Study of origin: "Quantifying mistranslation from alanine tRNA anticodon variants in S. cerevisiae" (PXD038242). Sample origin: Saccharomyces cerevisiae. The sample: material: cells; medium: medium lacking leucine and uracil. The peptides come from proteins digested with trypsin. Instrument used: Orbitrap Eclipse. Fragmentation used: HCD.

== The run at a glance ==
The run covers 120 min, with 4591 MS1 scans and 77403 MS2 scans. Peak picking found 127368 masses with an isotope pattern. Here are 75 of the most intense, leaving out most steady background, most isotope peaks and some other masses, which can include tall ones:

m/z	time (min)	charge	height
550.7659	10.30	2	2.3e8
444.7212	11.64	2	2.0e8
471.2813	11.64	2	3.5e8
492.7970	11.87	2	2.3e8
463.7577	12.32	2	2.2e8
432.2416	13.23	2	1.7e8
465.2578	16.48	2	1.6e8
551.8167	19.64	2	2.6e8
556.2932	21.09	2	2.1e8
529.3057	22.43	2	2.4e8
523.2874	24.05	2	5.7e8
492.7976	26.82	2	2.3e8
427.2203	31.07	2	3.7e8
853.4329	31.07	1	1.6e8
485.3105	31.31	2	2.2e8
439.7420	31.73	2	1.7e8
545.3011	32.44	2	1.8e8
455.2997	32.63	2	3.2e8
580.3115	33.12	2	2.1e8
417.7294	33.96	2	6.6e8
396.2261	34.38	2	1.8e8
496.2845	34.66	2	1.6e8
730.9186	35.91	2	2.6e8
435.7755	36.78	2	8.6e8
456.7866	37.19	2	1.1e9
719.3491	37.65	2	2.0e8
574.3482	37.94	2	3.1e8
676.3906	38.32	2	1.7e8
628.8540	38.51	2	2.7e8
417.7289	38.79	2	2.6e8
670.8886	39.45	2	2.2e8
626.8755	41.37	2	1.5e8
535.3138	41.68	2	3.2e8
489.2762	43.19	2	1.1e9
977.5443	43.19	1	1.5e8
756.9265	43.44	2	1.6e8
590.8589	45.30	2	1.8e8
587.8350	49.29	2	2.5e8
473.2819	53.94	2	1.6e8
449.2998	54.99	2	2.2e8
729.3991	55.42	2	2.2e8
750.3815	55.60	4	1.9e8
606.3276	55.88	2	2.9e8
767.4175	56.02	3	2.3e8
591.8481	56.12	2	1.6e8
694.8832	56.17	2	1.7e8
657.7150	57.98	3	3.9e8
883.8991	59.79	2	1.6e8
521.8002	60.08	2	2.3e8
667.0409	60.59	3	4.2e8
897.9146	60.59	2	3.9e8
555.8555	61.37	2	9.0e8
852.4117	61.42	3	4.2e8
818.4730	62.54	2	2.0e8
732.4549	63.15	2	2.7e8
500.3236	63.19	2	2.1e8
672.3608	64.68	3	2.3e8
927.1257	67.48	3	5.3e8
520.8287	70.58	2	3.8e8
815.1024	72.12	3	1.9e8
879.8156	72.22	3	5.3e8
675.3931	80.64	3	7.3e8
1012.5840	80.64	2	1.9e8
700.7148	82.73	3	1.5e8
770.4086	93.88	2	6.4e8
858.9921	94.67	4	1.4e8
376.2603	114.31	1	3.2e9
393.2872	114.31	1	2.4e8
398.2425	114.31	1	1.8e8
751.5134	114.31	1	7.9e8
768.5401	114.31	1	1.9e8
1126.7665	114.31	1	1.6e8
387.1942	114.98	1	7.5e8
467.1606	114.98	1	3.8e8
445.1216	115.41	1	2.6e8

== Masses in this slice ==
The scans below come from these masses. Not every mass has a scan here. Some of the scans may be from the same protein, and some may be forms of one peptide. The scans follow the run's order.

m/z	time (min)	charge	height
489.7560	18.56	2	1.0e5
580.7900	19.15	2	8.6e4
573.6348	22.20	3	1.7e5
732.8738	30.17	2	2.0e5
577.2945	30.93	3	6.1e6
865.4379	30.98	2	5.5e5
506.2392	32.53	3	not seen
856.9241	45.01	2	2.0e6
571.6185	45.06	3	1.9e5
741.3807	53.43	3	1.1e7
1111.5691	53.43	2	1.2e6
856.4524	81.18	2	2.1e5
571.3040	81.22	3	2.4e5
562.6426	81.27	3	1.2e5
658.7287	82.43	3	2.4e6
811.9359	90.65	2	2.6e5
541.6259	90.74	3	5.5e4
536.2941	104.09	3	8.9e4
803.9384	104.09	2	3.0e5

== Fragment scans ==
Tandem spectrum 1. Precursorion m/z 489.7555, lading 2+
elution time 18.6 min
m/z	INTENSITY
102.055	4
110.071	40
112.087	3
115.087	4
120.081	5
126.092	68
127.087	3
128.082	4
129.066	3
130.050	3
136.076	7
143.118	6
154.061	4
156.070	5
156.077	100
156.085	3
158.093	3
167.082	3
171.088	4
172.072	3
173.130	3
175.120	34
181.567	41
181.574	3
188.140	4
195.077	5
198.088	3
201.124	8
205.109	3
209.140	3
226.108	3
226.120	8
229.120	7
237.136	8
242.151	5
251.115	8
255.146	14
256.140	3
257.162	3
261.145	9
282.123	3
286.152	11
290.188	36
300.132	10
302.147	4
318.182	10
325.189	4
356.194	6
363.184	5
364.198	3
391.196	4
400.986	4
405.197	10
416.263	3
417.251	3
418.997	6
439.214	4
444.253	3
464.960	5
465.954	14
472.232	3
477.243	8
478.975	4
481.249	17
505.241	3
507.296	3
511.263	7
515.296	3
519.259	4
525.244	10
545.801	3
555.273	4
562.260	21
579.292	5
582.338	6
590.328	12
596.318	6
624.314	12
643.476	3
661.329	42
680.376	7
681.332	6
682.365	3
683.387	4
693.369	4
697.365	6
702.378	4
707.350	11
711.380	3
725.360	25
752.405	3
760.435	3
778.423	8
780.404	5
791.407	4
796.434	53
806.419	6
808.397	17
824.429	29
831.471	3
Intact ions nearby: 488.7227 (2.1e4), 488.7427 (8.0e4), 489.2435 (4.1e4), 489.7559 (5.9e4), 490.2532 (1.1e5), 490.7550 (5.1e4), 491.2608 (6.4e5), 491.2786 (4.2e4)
Plausible peptides: {"K[Acetyl]FVGNTDR": 0.99}
Annotated peaks:
- 112.087: R-17 immonium
- 120.081: F immonium
- 126.092: K(ac)-17 immonium
- 143.118: a1
- 158.093: y1-17
- 175.120: y1
- 290.188: a2
- 318.182: b2
- 391.196: y3
- 417.251: b3
- 505.241: y4
- 562.260: y5
- 661.329: y6
- 808.397: y7

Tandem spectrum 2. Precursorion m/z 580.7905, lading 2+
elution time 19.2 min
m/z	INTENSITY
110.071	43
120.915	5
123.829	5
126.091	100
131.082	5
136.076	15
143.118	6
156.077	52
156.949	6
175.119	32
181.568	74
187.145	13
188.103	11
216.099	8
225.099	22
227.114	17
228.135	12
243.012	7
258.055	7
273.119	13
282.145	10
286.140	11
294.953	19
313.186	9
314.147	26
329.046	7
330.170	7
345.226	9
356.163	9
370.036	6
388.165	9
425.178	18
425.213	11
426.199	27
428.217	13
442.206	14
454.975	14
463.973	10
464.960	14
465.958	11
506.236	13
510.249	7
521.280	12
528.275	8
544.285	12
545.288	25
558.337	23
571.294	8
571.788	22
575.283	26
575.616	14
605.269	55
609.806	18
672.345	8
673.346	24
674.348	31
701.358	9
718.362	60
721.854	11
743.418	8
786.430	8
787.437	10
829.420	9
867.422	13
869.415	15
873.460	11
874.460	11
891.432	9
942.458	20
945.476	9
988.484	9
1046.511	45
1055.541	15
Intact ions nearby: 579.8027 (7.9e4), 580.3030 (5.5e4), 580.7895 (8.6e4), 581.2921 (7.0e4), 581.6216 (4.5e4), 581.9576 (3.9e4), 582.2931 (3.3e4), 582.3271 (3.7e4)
Plausible peptides: {"QSGK[Acetyl]IYQSAH": 0.99}
Annotated peaks:
- 110.071: H immonium
- 126.091: K(ac)-17 immonium
- 136.076: Y immonium
- 143.118: K(ac) immonium
- 156.077: y1
- 188.103: a2
- 216.099: b2
- 227.114: y2
- 273.119: b3
- 314.147: y3
- 425.178: y4-17
- 425.213: b4-18
- 426.199: b4-17
- 442.206: y4
- 571.788: p-18(2+)
- 605.269: y5
- 701.358: b6-18
- 829.420: b7-18
- 945.476: y8
- 988.484: b9-17

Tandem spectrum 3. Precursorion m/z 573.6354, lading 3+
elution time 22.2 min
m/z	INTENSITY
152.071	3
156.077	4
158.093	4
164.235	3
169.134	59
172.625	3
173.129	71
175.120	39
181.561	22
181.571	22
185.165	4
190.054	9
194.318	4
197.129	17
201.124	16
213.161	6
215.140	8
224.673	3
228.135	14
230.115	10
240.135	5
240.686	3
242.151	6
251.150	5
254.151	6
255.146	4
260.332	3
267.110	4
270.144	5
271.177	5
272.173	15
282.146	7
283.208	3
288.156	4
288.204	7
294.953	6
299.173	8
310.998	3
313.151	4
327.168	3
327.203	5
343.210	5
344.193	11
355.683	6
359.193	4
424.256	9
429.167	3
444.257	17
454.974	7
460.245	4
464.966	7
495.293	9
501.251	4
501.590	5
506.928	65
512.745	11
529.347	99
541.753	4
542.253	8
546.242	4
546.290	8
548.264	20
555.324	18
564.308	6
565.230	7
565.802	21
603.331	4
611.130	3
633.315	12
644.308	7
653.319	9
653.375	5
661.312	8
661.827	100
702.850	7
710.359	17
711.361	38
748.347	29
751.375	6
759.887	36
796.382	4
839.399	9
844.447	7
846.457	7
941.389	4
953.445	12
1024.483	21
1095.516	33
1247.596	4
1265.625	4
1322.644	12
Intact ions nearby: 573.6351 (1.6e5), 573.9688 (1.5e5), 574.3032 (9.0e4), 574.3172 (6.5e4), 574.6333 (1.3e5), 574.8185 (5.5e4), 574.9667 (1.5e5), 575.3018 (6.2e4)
Plausible peptides: {"TVPVGK[Acetyl]AANEHETAPR": 0.99}
Annotated peaks:
- 158.093: y1-17
- 169.134: int(VP-28)
- 173.129: a2
- 175.120: y1
- 197.129: int(VP)
- 201.124: b2
- 228.135: int(GK[Acetyl])
- 242.151: int(K[Acetyl]A)
- 254.151: int(PVG)
- 255.146: y2-17
- 267.110: int(EH)
- 270.144: int(TAP)
- 272.173: y2
- 299.173: int(GK[Acetyl]A)
- 327.203: int(VGK[Acetyl])
- 343.210: y3
- 355.683: y6(2+)
- 424.256: int(PVGK[Acetyl])
- 444.257: y4
- 495.293: int(PVGK[Acetyl]A)
- 506.928: y14(3+)
- 512.745: y9(2+)
- 548.264: y10(2+)
- 633.315: y11(2+)
- 653.319: y12-17(2+)
- 661.827: y12(2+)
- 702.850: y13-17(2+)
- 710.359: y6
- 711.361: y13(2+)
- 751.375: y14-17(2+)
- 759.887: y14(2+)
- 839.399: y7
- 953.445: y8
- 1024.483: y9
- 1095.516: y10
- 1265.625: y11
- 1322.644: y12

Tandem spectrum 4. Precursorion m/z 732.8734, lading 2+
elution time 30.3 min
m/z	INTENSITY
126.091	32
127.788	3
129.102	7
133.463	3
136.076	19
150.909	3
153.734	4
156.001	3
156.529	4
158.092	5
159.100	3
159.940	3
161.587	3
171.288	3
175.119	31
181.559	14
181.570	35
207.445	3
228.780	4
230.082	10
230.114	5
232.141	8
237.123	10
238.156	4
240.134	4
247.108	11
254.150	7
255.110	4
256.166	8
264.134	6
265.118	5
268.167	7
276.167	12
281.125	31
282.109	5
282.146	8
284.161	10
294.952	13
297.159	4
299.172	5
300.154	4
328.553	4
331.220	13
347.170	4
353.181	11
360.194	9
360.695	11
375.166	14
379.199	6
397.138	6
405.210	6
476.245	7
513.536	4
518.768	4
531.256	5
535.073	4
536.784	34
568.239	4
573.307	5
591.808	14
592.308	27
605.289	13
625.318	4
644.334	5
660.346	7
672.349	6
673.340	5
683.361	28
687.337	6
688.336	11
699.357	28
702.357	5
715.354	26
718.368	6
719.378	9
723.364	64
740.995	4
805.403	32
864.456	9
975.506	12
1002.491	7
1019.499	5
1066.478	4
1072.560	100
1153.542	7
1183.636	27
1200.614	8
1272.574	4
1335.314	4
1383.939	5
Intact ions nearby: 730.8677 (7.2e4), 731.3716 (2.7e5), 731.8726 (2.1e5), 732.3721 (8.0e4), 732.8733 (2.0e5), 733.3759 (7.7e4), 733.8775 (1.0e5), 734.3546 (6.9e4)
Plausible peptides: {"YTQPK[Acetyl]SIEAETR": 0.99}
Annotated peaks:
- 126.091: K(ac)-17 immonium
- 136.076: Y immonium
- 158.092: y1-17
- 175.119: y1
- 237.123: a2
- 247.108: b2-18
- 265.118: b2
- 276.167: y2
- 375.166: b3-18
- 405.210: y3
- 476.245: y4
- 536.784: y9(2+)
- 591.808: y10-18(2+)
- 592.308: y10-17(2+)
- 605.289: y5
- 660.346: b5
- 718.368: y6
- 805.403: y7
- 975.506: y8
- 1072.560: y9
- 1200.614: y10

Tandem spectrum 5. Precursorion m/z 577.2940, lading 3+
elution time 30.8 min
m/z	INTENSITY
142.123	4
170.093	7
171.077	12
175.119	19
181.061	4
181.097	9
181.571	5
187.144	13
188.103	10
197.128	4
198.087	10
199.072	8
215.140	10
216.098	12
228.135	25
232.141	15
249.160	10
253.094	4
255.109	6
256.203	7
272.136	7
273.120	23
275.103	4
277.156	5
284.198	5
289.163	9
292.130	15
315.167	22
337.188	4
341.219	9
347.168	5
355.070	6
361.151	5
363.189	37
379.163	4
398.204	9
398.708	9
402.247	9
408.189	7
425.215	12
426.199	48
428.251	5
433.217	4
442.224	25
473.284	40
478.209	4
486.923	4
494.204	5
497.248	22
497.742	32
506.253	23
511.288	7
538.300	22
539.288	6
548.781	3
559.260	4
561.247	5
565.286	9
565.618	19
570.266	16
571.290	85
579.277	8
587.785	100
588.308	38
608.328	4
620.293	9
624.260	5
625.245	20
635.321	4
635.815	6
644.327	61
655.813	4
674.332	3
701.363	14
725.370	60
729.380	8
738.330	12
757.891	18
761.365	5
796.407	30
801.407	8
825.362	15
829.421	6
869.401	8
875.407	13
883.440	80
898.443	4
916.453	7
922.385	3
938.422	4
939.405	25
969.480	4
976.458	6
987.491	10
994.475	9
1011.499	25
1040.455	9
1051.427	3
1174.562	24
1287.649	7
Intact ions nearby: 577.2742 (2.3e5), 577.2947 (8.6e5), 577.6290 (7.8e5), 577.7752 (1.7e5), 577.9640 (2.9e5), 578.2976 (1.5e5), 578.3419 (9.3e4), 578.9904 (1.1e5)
Relative to scan 2, the neutral mass is about 569.29 Da heavier. Recurring here: scan 2's b2 and b3. Shifted by that mass: scan 2's y1 to 725.370 (y6 here), y2 to 796.407 (y7 here), y3 to 883.440 (y8 here), y4 to 1011.499 (y9 here), y5 to 1174.562 (y10 here).
Plausible peptides: {"QSGK[Acetyl]IYQSAHDAINR": 0.99}
Annotated peaks:
- 175.119: y1
- 188.103: a2
- 198.087: b2-18
- 199.072: b2-17
- 216.098: b2
- 228.135: int(GK[Acetyl])
- 249.160: int(IY-28)
- 253.094: int(HD)
- 255.109: b3-18
- 256.203: int(K[Acetyl]I-28)
- 272.136: y2-17
- 273.120: b3
- 277.156: int(IY)
- 284.198: int(K[Acetyl]I)
- 289.163: y2
- 292.130: int(YQ)
- 315.167: int(SGK[Acetyl])
- 341.219: int(GK[Acetyl]I)
- 361.151: int(YQS-18)
- 363.189: y6(2+)
- 379.163: int(YQS)
- 398.708: y7(2+)
- 402.247: y3
- 425.215: b4-18
- 426.199: b4-17
- 428.251: int(SGK[Acetyl]I)
- 433.217: y8-18(2+)
- 442.224: y8(2+)
- 473.284: y4
- 497.248: y9-18(2+)
- 497.742: y9-17(2+)
- 506.253: y9(2+)
- 538.300: b5-18
- 539.288: b5-17
- 571.290: p-18(3+)
- 579.277: y10-17(2+)
- 587.785: y10(2+)
- 588.308: y5
- 620.293: b11-18(2+)
- 635.321: y11-18(2+)
- 635.815: y11-17(2+)
- 644.327: y11(2+)
- 655.813: b12-18(2+)
- 701.363: b6-18
- 725.370: y6
- 729.380: y12(2+)
- 757.891: y13(2+)
- 796.407: y7
- 801.407: y14(2+)
- 829.421: b7-18
- 883.440: y8
- 916.453: b8-18
- 987.491: b9-18
- 994.475: y9-17
- 1011.499: y9
- 1174.562: y10
- 1287.649: y11

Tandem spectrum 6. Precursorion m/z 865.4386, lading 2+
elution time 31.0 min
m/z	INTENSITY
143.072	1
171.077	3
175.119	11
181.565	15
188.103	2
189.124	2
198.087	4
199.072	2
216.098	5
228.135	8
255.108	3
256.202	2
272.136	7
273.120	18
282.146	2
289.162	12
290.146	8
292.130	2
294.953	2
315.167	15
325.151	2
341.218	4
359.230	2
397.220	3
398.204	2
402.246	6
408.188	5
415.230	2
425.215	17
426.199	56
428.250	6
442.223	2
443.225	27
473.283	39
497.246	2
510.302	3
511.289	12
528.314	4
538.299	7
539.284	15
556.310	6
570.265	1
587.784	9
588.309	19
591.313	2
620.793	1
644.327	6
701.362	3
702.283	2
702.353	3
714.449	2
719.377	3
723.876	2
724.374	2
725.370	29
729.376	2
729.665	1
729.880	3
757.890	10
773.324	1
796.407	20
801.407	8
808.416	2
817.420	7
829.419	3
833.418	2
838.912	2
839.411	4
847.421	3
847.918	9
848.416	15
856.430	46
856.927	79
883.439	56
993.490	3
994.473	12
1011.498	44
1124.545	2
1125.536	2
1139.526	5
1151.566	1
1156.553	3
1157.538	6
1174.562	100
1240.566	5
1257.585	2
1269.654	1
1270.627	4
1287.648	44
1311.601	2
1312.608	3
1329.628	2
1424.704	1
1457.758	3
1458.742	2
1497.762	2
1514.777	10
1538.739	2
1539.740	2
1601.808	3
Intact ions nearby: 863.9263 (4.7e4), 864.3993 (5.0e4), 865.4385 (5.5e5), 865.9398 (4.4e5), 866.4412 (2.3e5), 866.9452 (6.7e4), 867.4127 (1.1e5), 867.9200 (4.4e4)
The same neutral mass as scan 5, in a different charge state and at about the same time. Recurring here: that scan's y9, y10, y10(2+), y11, y11(2+), y12(2+), y13(2+) and y14(2+).
Plausible peptides: {"QSGK[Acetyl]IYQSAHDAINR": 0.99}
Annotated peaks:
- 175.119: y1
- 188.103: a2
- 198.087: b2-18
- 199.072: b2-17
- 216.098: b2
- 228.135: int(GK[Acetyl])
- 255.108: b3-18
- 272.136: y2-17
- 273.120: b3
- 289.162: y2
- 292.130: int(YQ)
- 315.167: int(SGK[Acetyl])
- 341.218: int(GK[Acetyl]I)
- 402.246: y3
- 415.230: a4
- 425.215: b4-18
- 426.199: b4-17
- 428.250: int(SGK[Acetyl]I)
- 442.223: y8(2+)
- 443.225: b4
- 473.283: y4
- 497.246: y9-18(2+)
- 528.314: a5
- 538.299: b5-18
- 539.284: b5-17
- 556.310: b5
- 587.784: y10(2+)
- 588.309: y5
- 644.327: y11(2+)
- 701.362: b6-18
- 702.353: b6-17
- 719.377: b6
- 725.370: y6
- 729.376: y12(2+)
- 729.880: y12(2+) isotope
- 757.890: y13(2+)
- 796.407: y7
- 801.407: y14(2+)
- 829.419: b7-18
- 856.430: p-18(2+)
- 856.927: p-17(2+)
- 883.439: y8
- 993.490: y9-18
- 994.473: y9-17
- 1011.498: y9
- 1124.545: b10-18
- 1125.536: b10-17
- 1156.553: y10-18
- 1157.538: y10-17
- 1174.562: y10
- 1240.566: b11-17
- 1257.585: b11
- 1270.627: y11-17
- 1287.648: y11
- 1311.601: b12-17
- 1312.608: b12-17 isotope
- 1457.758: y12
- 1514.777: y13
- 1601.808: y14

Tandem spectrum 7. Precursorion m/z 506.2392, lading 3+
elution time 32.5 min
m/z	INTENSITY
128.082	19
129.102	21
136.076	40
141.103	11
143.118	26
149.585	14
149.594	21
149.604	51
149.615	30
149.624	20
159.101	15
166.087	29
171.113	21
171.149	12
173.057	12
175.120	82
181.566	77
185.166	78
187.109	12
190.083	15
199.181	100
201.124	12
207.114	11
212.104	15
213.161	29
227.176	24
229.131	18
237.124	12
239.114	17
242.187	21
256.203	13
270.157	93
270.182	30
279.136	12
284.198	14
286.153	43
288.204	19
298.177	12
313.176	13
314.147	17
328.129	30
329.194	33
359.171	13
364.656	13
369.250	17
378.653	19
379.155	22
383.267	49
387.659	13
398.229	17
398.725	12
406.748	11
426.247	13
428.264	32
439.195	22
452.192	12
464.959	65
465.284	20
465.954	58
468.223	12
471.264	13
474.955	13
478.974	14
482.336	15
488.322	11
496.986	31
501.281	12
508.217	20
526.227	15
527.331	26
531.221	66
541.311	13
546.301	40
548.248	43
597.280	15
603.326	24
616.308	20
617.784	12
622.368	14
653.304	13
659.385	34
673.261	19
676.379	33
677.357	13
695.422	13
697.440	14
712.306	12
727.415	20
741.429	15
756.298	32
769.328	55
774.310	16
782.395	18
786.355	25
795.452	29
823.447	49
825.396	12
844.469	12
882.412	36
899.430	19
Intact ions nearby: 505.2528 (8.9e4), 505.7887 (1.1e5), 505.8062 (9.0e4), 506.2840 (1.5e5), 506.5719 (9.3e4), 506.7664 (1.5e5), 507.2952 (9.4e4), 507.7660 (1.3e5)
Plausible peptides: {"NPAC[Carbamidomethyl]DYHLGNISR": 0.90}
Annotated peaks:
- 136.076: Y immonium
- 175.120: y1
- 212.104: b2
- 398.725: y7(2+)
- 468.223: y12(3+)
- 471.264: y4-18
- 546.301: y5
- 617.784: y10(2+)
- 653.304: y11(2+)
- 659.385: y6

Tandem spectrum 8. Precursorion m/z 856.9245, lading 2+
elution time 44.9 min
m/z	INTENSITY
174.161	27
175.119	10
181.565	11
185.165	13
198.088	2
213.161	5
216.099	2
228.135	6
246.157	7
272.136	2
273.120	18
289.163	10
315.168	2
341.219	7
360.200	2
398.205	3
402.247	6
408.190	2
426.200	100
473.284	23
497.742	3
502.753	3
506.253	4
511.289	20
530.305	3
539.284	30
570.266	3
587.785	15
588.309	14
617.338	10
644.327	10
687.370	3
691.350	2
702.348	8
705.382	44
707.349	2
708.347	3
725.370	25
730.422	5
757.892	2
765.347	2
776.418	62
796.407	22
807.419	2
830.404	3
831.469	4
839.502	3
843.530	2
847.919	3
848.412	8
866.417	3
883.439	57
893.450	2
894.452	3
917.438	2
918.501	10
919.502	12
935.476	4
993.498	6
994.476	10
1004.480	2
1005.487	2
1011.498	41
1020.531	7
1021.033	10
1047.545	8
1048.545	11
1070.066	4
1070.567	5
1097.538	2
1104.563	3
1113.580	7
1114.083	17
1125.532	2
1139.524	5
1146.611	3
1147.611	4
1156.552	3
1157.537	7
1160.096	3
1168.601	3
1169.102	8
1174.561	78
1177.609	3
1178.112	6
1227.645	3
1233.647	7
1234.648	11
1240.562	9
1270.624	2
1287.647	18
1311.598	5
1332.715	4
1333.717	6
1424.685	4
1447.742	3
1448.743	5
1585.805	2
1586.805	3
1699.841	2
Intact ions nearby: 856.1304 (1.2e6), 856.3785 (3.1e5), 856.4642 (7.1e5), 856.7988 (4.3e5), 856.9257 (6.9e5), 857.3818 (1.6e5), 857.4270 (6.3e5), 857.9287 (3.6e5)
Compared with scan 5, the neutral mass is about 17.03 Da lighter. Recurring here: that scan's y8, y9, y9(2+), y10, y10(2+), y11, y11(2+) and y13(2+).
Plausible peptides: {"[Gln->pyro-Glu]-QSGK[Acetyl]IYQSAHDAINR": 0.99}
Annotated peaks:
- 175.119: y1
- 198.088: int(QS-18)
- 216.099: int(QS)
- 228.135: int(GK[Acetyl])
- 272.136: y2-17
- 289.163: y2
- 315.168: int(SGK[Acetyl])
- 341.219: int(GK[Acetyl]I)
- 398.205: a4
- 402.247: y3
- 408.190: b4-18
- 426.200: b4
- 473.284: y4
- 497.742: y9-17(2+)
- 506.253: y9(2+)
- 511.289: a5
- 539.284: b5
- 587.785: y10(2+)
- 588.309: y5
- 644.327: y11(2+)
- 702.348: b6
- 708.347: y6-17
- 725.370: y6
- 757.892: y13(2+)
- 796.407: y7
- 830.404: b7
- 847.919: p-18(2+)
- 848.412: p-17(2+)
- 866.417: y8-17
- 883.439: y8
- 917.438: b8
- 994.476: y9-17
- 1011.498: y9
- 1097.538: a10
- 1125.532: b10
- 1156.552: y10-18
- 1157.537: y10-17
- 1174.561: y10
- 1240.562: b11
- 1270.624: y11-17
- 1287.647: y11
- 1311.598: b12
- 1424.685: b13

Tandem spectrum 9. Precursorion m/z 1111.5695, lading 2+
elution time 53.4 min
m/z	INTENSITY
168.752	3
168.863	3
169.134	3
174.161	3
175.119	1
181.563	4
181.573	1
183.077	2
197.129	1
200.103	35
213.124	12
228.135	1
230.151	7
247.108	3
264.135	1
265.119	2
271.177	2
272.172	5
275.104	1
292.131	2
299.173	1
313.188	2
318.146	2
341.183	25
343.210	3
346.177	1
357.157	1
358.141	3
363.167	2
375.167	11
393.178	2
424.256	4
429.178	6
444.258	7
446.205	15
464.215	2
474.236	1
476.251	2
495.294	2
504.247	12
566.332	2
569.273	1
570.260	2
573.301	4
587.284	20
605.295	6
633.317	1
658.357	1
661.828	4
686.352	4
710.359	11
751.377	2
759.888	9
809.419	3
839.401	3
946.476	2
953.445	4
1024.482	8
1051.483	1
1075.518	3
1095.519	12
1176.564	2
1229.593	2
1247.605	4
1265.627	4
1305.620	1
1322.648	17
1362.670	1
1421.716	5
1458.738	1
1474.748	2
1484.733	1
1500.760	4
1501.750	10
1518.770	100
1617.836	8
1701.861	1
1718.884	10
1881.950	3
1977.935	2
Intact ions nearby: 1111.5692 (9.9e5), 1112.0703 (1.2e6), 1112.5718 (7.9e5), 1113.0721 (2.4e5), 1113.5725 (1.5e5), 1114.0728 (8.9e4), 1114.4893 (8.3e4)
Against scan 3, this peptide measures about 503.24 Da heavier. Shared peaks include scan 3's y8, y9, y10, y11, y11(2+), y12, y12(2+) and y14(2+).
Plausible peptides: {"[Acetyl]-VAQYTVPVGK[Acetyl]AANEHETAPR": 0.99}
Annotated peaks:
- 169.134: int(VP-28)
- 175.119: y1
- 197.129: int(VP)
- 200.103: int(AQ)
- 213.124: b2
- 228.135: int(GK[Acetyl])
- 247.108: int(YT-18)
- 264.135: int(QY-28)
- 265.119: int(YT)
- 272.172: y2
- 292.131: int(QY)
- 299.173: int(GK[Acetyl]A)
- 313.188: a3
- 341.183: b3
- 343.210: y3
- 363.167: int(AQY)
- 375.167: int(QYT-18)
- 393.178: int(QYT)
- 424.256: int(PVGK[Acetyl])
- 444.258: y4
- 464.215: int(AQYT)
- 476.251: a4
- 495.294: int(PVGK[Acetyl]A)
- 504.247: b4
- 566.332: int(PVGK[Acetyl]AA)
- 573.301: y5
- 587.284: b5-18
- 605.295: b5
- 633.317: y11(2+)
- 661.828: y12(2+)
- 686.352: b6-18
- 710.359: y6
- 751.377: y14-17(2+)
- 759.888: y14(2+)
- 809.419: y15(2+)
- 839.401: y7
- 953.445: y8
- 1024.482: y9
- 1095.519: y10
- 1247.605: y11-18
- 1265.627: y11
- 1305.620: y12-17
- 1322.648: y12
- 1421.716: y13
- 1500.760: y14-18
- 1501.750: y14-17
- 1518.770: y14
- 1617.836: y15
- 1701.861: y16-17
- 1718.884: y16
- 1881.950: y17

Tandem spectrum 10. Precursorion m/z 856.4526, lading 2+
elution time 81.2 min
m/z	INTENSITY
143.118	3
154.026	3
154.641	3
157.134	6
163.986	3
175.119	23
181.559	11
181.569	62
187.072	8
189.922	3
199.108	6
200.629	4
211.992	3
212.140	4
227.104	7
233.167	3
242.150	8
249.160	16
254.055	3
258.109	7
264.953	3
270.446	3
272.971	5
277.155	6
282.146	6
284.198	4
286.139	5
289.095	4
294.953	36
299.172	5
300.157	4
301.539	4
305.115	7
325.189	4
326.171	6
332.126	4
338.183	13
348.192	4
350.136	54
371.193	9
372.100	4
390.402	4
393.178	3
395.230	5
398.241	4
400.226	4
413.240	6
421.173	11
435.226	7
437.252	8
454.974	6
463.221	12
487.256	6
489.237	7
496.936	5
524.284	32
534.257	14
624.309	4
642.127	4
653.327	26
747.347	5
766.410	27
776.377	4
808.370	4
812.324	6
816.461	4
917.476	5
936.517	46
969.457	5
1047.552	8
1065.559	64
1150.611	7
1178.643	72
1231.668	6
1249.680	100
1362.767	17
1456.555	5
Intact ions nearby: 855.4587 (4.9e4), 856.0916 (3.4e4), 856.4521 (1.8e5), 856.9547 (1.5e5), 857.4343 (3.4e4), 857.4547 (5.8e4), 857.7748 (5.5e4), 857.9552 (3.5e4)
Plausible peptides: {"GEYIALEK[Acetyl]LESVYR": 0.99}
Annotated peaks:
- 143.118: K(ac) immonium
- 175.119: y1
- 187.072: b2
- 249.160: int(YI-28)
- 277.155: int(YI)
- 282.146: int(EK[Acetyl]-18)
- 284.198: int(K[Acetyl]L)
- 300.157: int(EK[Acetyl])
- 332.126: b3-18
- 338.183: y2
- 348.192: int(YIA)
- 350.136: b3
- 395.230: int(LEK[Acetyl]-18)
- 413.240: int(LEK[Acetyl])
- 435.226: a4
- 437.252: y3
- 463.221: b4
- 524.284: y4
- 534.257: b5
- 653.327: y5
- 766.410: y6
- 776.377: b7
- 936.517: y7
- 1047.552: y8-18
- 1065.559: y8
- 1178.643: y9
- 1231.668: y10-18
- 1249.680: y10
- 1362.767: y11

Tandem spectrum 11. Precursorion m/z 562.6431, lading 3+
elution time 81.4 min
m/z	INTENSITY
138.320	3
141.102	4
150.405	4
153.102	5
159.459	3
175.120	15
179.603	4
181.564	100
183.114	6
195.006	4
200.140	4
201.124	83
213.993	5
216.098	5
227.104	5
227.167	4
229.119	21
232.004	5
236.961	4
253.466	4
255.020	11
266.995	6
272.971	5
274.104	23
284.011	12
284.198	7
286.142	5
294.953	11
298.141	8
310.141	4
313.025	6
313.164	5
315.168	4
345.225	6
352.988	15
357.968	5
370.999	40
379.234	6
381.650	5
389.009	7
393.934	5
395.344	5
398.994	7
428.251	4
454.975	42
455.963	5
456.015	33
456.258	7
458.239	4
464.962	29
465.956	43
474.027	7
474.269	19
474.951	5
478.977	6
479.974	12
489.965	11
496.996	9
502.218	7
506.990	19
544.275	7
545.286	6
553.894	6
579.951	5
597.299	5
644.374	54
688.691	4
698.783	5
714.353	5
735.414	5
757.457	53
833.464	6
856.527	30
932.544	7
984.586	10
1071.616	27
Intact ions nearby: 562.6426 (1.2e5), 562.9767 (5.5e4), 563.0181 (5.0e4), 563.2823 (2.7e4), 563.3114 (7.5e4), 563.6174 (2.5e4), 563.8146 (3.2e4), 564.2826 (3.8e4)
Plausible peptides: {"DLSADISQVLK[Acetyl]EK[Acetyl]R": 0.90}
Annotated peaks:
- 175.120: y1
- 201.124: a2
- 229.119: b2
- 274.104: int(SAD)
- 298.141: b3-18
- 315.168: int(SQV)
- 345.225: y2
- 379.234: y5(2+)
- 428.251: int(ISQV)
- 456.258: y3-18
- 474.269: y3
- 502.218: b5
- 644.374: y4
- 757.457: y5
- 856.527: y6
- 984.586: y7
- 1071.616: y8

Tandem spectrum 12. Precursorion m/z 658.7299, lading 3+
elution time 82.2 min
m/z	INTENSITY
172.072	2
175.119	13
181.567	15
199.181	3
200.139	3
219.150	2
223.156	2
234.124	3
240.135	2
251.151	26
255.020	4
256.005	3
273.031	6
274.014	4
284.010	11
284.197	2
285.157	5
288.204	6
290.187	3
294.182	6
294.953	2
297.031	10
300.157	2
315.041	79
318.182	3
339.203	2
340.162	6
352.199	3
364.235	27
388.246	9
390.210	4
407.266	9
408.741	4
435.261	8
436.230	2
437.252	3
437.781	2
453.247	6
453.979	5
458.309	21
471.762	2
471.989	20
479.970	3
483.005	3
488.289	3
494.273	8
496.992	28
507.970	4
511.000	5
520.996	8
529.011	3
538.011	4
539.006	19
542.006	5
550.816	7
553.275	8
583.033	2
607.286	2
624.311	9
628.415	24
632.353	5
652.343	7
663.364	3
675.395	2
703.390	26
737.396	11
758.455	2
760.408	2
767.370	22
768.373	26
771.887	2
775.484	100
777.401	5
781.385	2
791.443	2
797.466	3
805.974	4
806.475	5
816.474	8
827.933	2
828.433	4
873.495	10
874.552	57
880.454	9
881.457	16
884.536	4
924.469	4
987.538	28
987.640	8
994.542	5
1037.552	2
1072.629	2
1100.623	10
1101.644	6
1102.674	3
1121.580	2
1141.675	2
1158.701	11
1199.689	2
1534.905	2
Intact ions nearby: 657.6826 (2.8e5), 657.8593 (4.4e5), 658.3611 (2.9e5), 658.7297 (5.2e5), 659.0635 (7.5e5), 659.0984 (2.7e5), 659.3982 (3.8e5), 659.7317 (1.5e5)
Plausible peptides: {"LHIPGGGALGNLVFK[Acetyl]K[Acetyl]IR": 0.90}
Annotated peaks:
- 172.072: int(GN)
- 175.119: y1
- 223.156: a2
- 251.151: b2
- 284.197: int(K[Acetyl]I)
- 285.157: int(LGN)
- 288.204: y2
- 290.187: int(FK[Acetyl]-28)
- 318.182: int(FK[Acetyl])
- 340.162: int(PGGGA)
- 352.199: b8(2+)
- 364.235: b3
- 388.246: y5(2+)
- 408.741: b9(2+)
- 437.252: b10(2+)
- 437.781: y6(2+)
- 453.247: int(PGGGAL)
- 458.309: y3
- 488.289: int(FK[Acetyl]K[Acetyl])
- 494.273: b11(2+)
- 550.816: b12(2+)
- 628.415: y4
- 632.353: b7
- 675.395: a8
- 703.390: b8
- 758.455: y5-17
- 775.484: y5
- 797.466: y15-17(2+)
- 805.974: y15(2+)
- 806.475: y15(2+) isotope
- 816.474: b9
- 873.495: b10
- 874.552: y6
- 987.538: b11
- 987.640: y7
- 1072.629: a12
- 1100.623: b12
- 1141.675: y9-17
- 1158.701: y9
- 1199.689: b13

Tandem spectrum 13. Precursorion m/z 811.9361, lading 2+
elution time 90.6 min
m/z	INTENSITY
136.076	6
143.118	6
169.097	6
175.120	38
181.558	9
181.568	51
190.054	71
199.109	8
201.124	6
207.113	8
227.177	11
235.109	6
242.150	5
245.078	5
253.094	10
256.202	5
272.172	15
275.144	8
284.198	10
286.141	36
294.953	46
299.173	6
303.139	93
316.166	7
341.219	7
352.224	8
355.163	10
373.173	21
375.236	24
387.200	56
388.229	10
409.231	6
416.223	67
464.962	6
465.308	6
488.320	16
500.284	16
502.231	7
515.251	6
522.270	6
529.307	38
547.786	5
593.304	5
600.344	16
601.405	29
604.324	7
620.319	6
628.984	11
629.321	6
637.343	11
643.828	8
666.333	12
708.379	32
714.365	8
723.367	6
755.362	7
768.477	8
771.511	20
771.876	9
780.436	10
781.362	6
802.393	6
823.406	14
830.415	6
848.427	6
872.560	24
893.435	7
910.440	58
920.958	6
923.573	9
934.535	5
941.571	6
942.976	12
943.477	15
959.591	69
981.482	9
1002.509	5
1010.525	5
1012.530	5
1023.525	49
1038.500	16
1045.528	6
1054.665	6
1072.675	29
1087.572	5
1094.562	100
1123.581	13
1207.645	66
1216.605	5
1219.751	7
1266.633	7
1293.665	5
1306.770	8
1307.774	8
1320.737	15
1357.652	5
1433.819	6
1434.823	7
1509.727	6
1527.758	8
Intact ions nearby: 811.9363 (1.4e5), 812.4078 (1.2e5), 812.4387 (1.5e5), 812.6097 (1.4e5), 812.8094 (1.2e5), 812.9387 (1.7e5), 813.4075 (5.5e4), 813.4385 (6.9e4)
Plausible peptides: {"[Acetyl]-M[Oxidation]LLLALSDAHIPDR": 0.99}
Annotated peaks:
- 175.120: y1
- 190.054: b1
- 201.124: int(LS)
- 227.177: int(LL)
- 275.144: a2
- 303.139: b2
- 352.224: b3-64
- 387.200: y3
- 388.229: a3
- 416.223: b3
- 465.308: b4-64
- 500.284: y4
- 529.307: b4
- 547.786: y10(2+)
- 600.344: b5
- 604.324: y11(2+)
- 620.319: y5-17
- 637.343: y5
- 708.379: y6
- 823.406: y7
- 910.440: y8
- 1023.525: y9
- 1094.562: y10
- 1123.581: b10
- 1207.645: y11
- 1320.737: y12
- 1433.819: y13
- 1434.823: y13 isotope

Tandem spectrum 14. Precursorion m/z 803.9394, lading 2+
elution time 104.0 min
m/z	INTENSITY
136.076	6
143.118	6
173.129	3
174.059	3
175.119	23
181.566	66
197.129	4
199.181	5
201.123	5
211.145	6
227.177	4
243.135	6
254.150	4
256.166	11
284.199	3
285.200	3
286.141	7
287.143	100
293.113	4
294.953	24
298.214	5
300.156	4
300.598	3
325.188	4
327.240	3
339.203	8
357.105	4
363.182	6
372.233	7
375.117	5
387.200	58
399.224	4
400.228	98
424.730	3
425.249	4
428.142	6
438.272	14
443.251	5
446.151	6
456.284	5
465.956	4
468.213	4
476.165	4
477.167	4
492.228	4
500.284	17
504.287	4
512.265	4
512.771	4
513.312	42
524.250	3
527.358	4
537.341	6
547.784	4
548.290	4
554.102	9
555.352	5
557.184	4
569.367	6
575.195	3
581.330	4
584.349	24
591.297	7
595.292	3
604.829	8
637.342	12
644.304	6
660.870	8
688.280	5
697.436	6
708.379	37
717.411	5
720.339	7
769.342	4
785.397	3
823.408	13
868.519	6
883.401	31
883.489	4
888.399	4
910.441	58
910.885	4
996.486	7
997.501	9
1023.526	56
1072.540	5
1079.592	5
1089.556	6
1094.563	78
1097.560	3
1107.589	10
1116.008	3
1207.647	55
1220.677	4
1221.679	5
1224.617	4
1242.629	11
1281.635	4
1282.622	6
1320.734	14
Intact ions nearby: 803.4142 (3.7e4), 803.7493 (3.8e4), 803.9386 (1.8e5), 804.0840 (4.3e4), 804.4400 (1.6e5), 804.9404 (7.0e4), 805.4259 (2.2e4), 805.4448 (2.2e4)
Compared with scan 13, this peptide measures about 15.99 Da lighter. The peaks in common include that scan's y6, y7, y8, y9, y10, y10(2+), y11 and y12. Moved by the same mass: scan 13's b1 to 174.059, b2 to 287.143, b3 to 400.228, b4 to 513.312, b5 to 584.349.
Plausible peptides: {"[Acetyl]-MLLLALSDAHIPDR": 0.99}
Annotated peaks:
- 173.129: int(LS-28)
- 174.059: b1
- 175.119: y1
- 199.181: int(LL-28)
- 201.123: int(LS)
- 211.145: int(IP)
- 227.177: int(LL)
- 287.143: b2
- 298.214: int(LLA)
- 372.233: a3
- 387.200: y3
- 400.228: b3
- 500.284: y4
- 512.265: y9(2+)
- 512.771: y9(2+) isotope
- 513.312: b4
- 547.784: y10(2+)
- 548.290: y10(2+) isotope
- 584.349: b5
- 637.342: y5
- 660.870: y12(2+)
- 697.436: b6
- 708.379: y6
- 717.411: y13(2+)
- 823.408: y7
- 910.441: y8
- 1023.526: y9
- 1079.592: a10
- 1094.563: y10
- 1107.589: b10
- 1207.647: y11
- 1220.677: b11
- 1221.679: b11 isotope
- 1320.734: y12

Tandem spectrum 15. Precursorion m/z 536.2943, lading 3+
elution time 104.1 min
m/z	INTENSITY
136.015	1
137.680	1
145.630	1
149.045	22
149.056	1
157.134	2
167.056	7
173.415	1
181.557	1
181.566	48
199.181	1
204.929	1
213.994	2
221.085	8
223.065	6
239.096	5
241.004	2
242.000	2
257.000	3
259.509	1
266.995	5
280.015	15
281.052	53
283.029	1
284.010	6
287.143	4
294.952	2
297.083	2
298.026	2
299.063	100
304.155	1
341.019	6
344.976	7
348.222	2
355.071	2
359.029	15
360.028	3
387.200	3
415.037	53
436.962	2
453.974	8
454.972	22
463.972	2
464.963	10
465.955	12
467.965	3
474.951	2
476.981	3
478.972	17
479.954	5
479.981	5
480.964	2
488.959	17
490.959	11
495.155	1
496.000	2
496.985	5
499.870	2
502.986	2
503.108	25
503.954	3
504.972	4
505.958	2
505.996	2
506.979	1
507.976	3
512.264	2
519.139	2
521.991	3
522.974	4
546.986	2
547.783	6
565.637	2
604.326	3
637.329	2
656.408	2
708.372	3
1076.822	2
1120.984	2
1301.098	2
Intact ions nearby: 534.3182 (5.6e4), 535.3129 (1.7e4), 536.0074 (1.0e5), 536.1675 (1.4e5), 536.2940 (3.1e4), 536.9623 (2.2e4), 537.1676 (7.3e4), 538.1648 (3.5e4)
The same neutral mass as scan 14, in a different charge state and at about the same time. Recurring here: scan 14's b2, y3, y6, y9(2+) and y10(2+).
Plausible peptides: {"[Acetyl]-MLLLALSDAHIPDR": 0.90}
Annotated peaks:
- 287.143: b2
- 387.200: y3
- 512.264: y9(2+)
- 547.783: y10(2+)
- 604.326: y11(2+)
- 708.372: y6

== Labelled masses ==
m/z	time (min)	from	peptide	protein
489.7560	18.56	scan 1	K[Acetyl]FVGNTDR	FAA1
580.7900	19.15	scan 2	QSGK[Acetyl]IYQSAH	FAA1
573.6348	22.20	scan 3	TVPVGK[Acetyl]AANEHETAPR	FAA1
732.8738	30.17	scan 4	YTQPK[Acetyl]SIEAETR	RAD53
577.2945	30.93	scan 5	QSGK[Acetyl]IYQSAHDAINR	FAA1
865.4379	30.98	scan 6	QSGK[Acetyl]IYQSAHDAINR	FAA1
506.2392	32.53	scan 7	NPAC[Carbamidomethyl]DYHLGNISR	RAD53
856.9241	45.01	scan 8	[Gln->pyro-Glu]-QSGK[Acetyl]IYQSAHDAINR	FAA1
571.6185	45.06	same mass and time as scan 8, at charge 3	[Gln->pyro-Glu]-QSGK[Acetyl]IYQSAHDAINR	FAA1
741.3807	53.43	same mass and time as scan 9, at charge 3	[Acetyl]-VAQYTVPVGK[Acetyl]AANEHETAPR	FAA1
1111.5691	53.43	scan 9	[Acetyl]-VAQYTVPVGK[Acetyl]AANEHETAPR	FAA1
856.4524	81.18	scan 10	GEYIALEK[Acetyl]LESVYR	FAA1 (or a close relative)
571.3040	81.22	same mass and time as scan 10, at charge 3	GEYIALEK[Acetyl]LESVYR	FAA1 (or a close relative)
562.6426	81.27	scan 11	DLSADISQVLK[Acetyl]EK[Acetyl]R	RAD53
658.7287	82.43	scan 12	LHIPGGGALGNLVFK[Acetyl]K[Acetyl]IR	FAA1
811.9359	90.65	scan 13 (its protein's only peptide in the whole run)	[Acetyl]-M[Oxidation]LLLALSDAHIPDR	VPS29 (rests on one peptide)
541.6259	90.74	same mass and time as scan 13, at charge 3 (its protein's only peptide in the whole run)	[Acetyl]-M[Oxidation]LLLALSDAHIPDR	VPS29 (rests on one peptide)
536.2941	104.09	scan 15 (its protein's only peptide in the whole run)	[Acetyl]-MLLLALSDAHIPDR	VPS29 (rests on one peptide)
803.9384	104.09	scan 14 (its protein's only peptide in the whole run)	[Acetyl]-MLLLALSDAHIPDR	VPS29 (rests on one peptide)

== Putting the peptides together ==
- Scans 1, 2, 3, 5, 6, 8, 9, 10 and 12: 7 peptides of Long-chain-fatty-acid--CoA ligase 1 (FAA1, P30624). These scans cover residues 2-21, 213-227, 300-307, 403-420 and 563-576 of its 700 residues. 1 of the peptides could also come from a close relative.
- Scans 4, 7 and 11: 3 peptides of Serine/threonine-protein kinase RAD53 (RAD53, P22216). These scans cover residues 47-60, 71-83 and 542-553 of its 821 residues.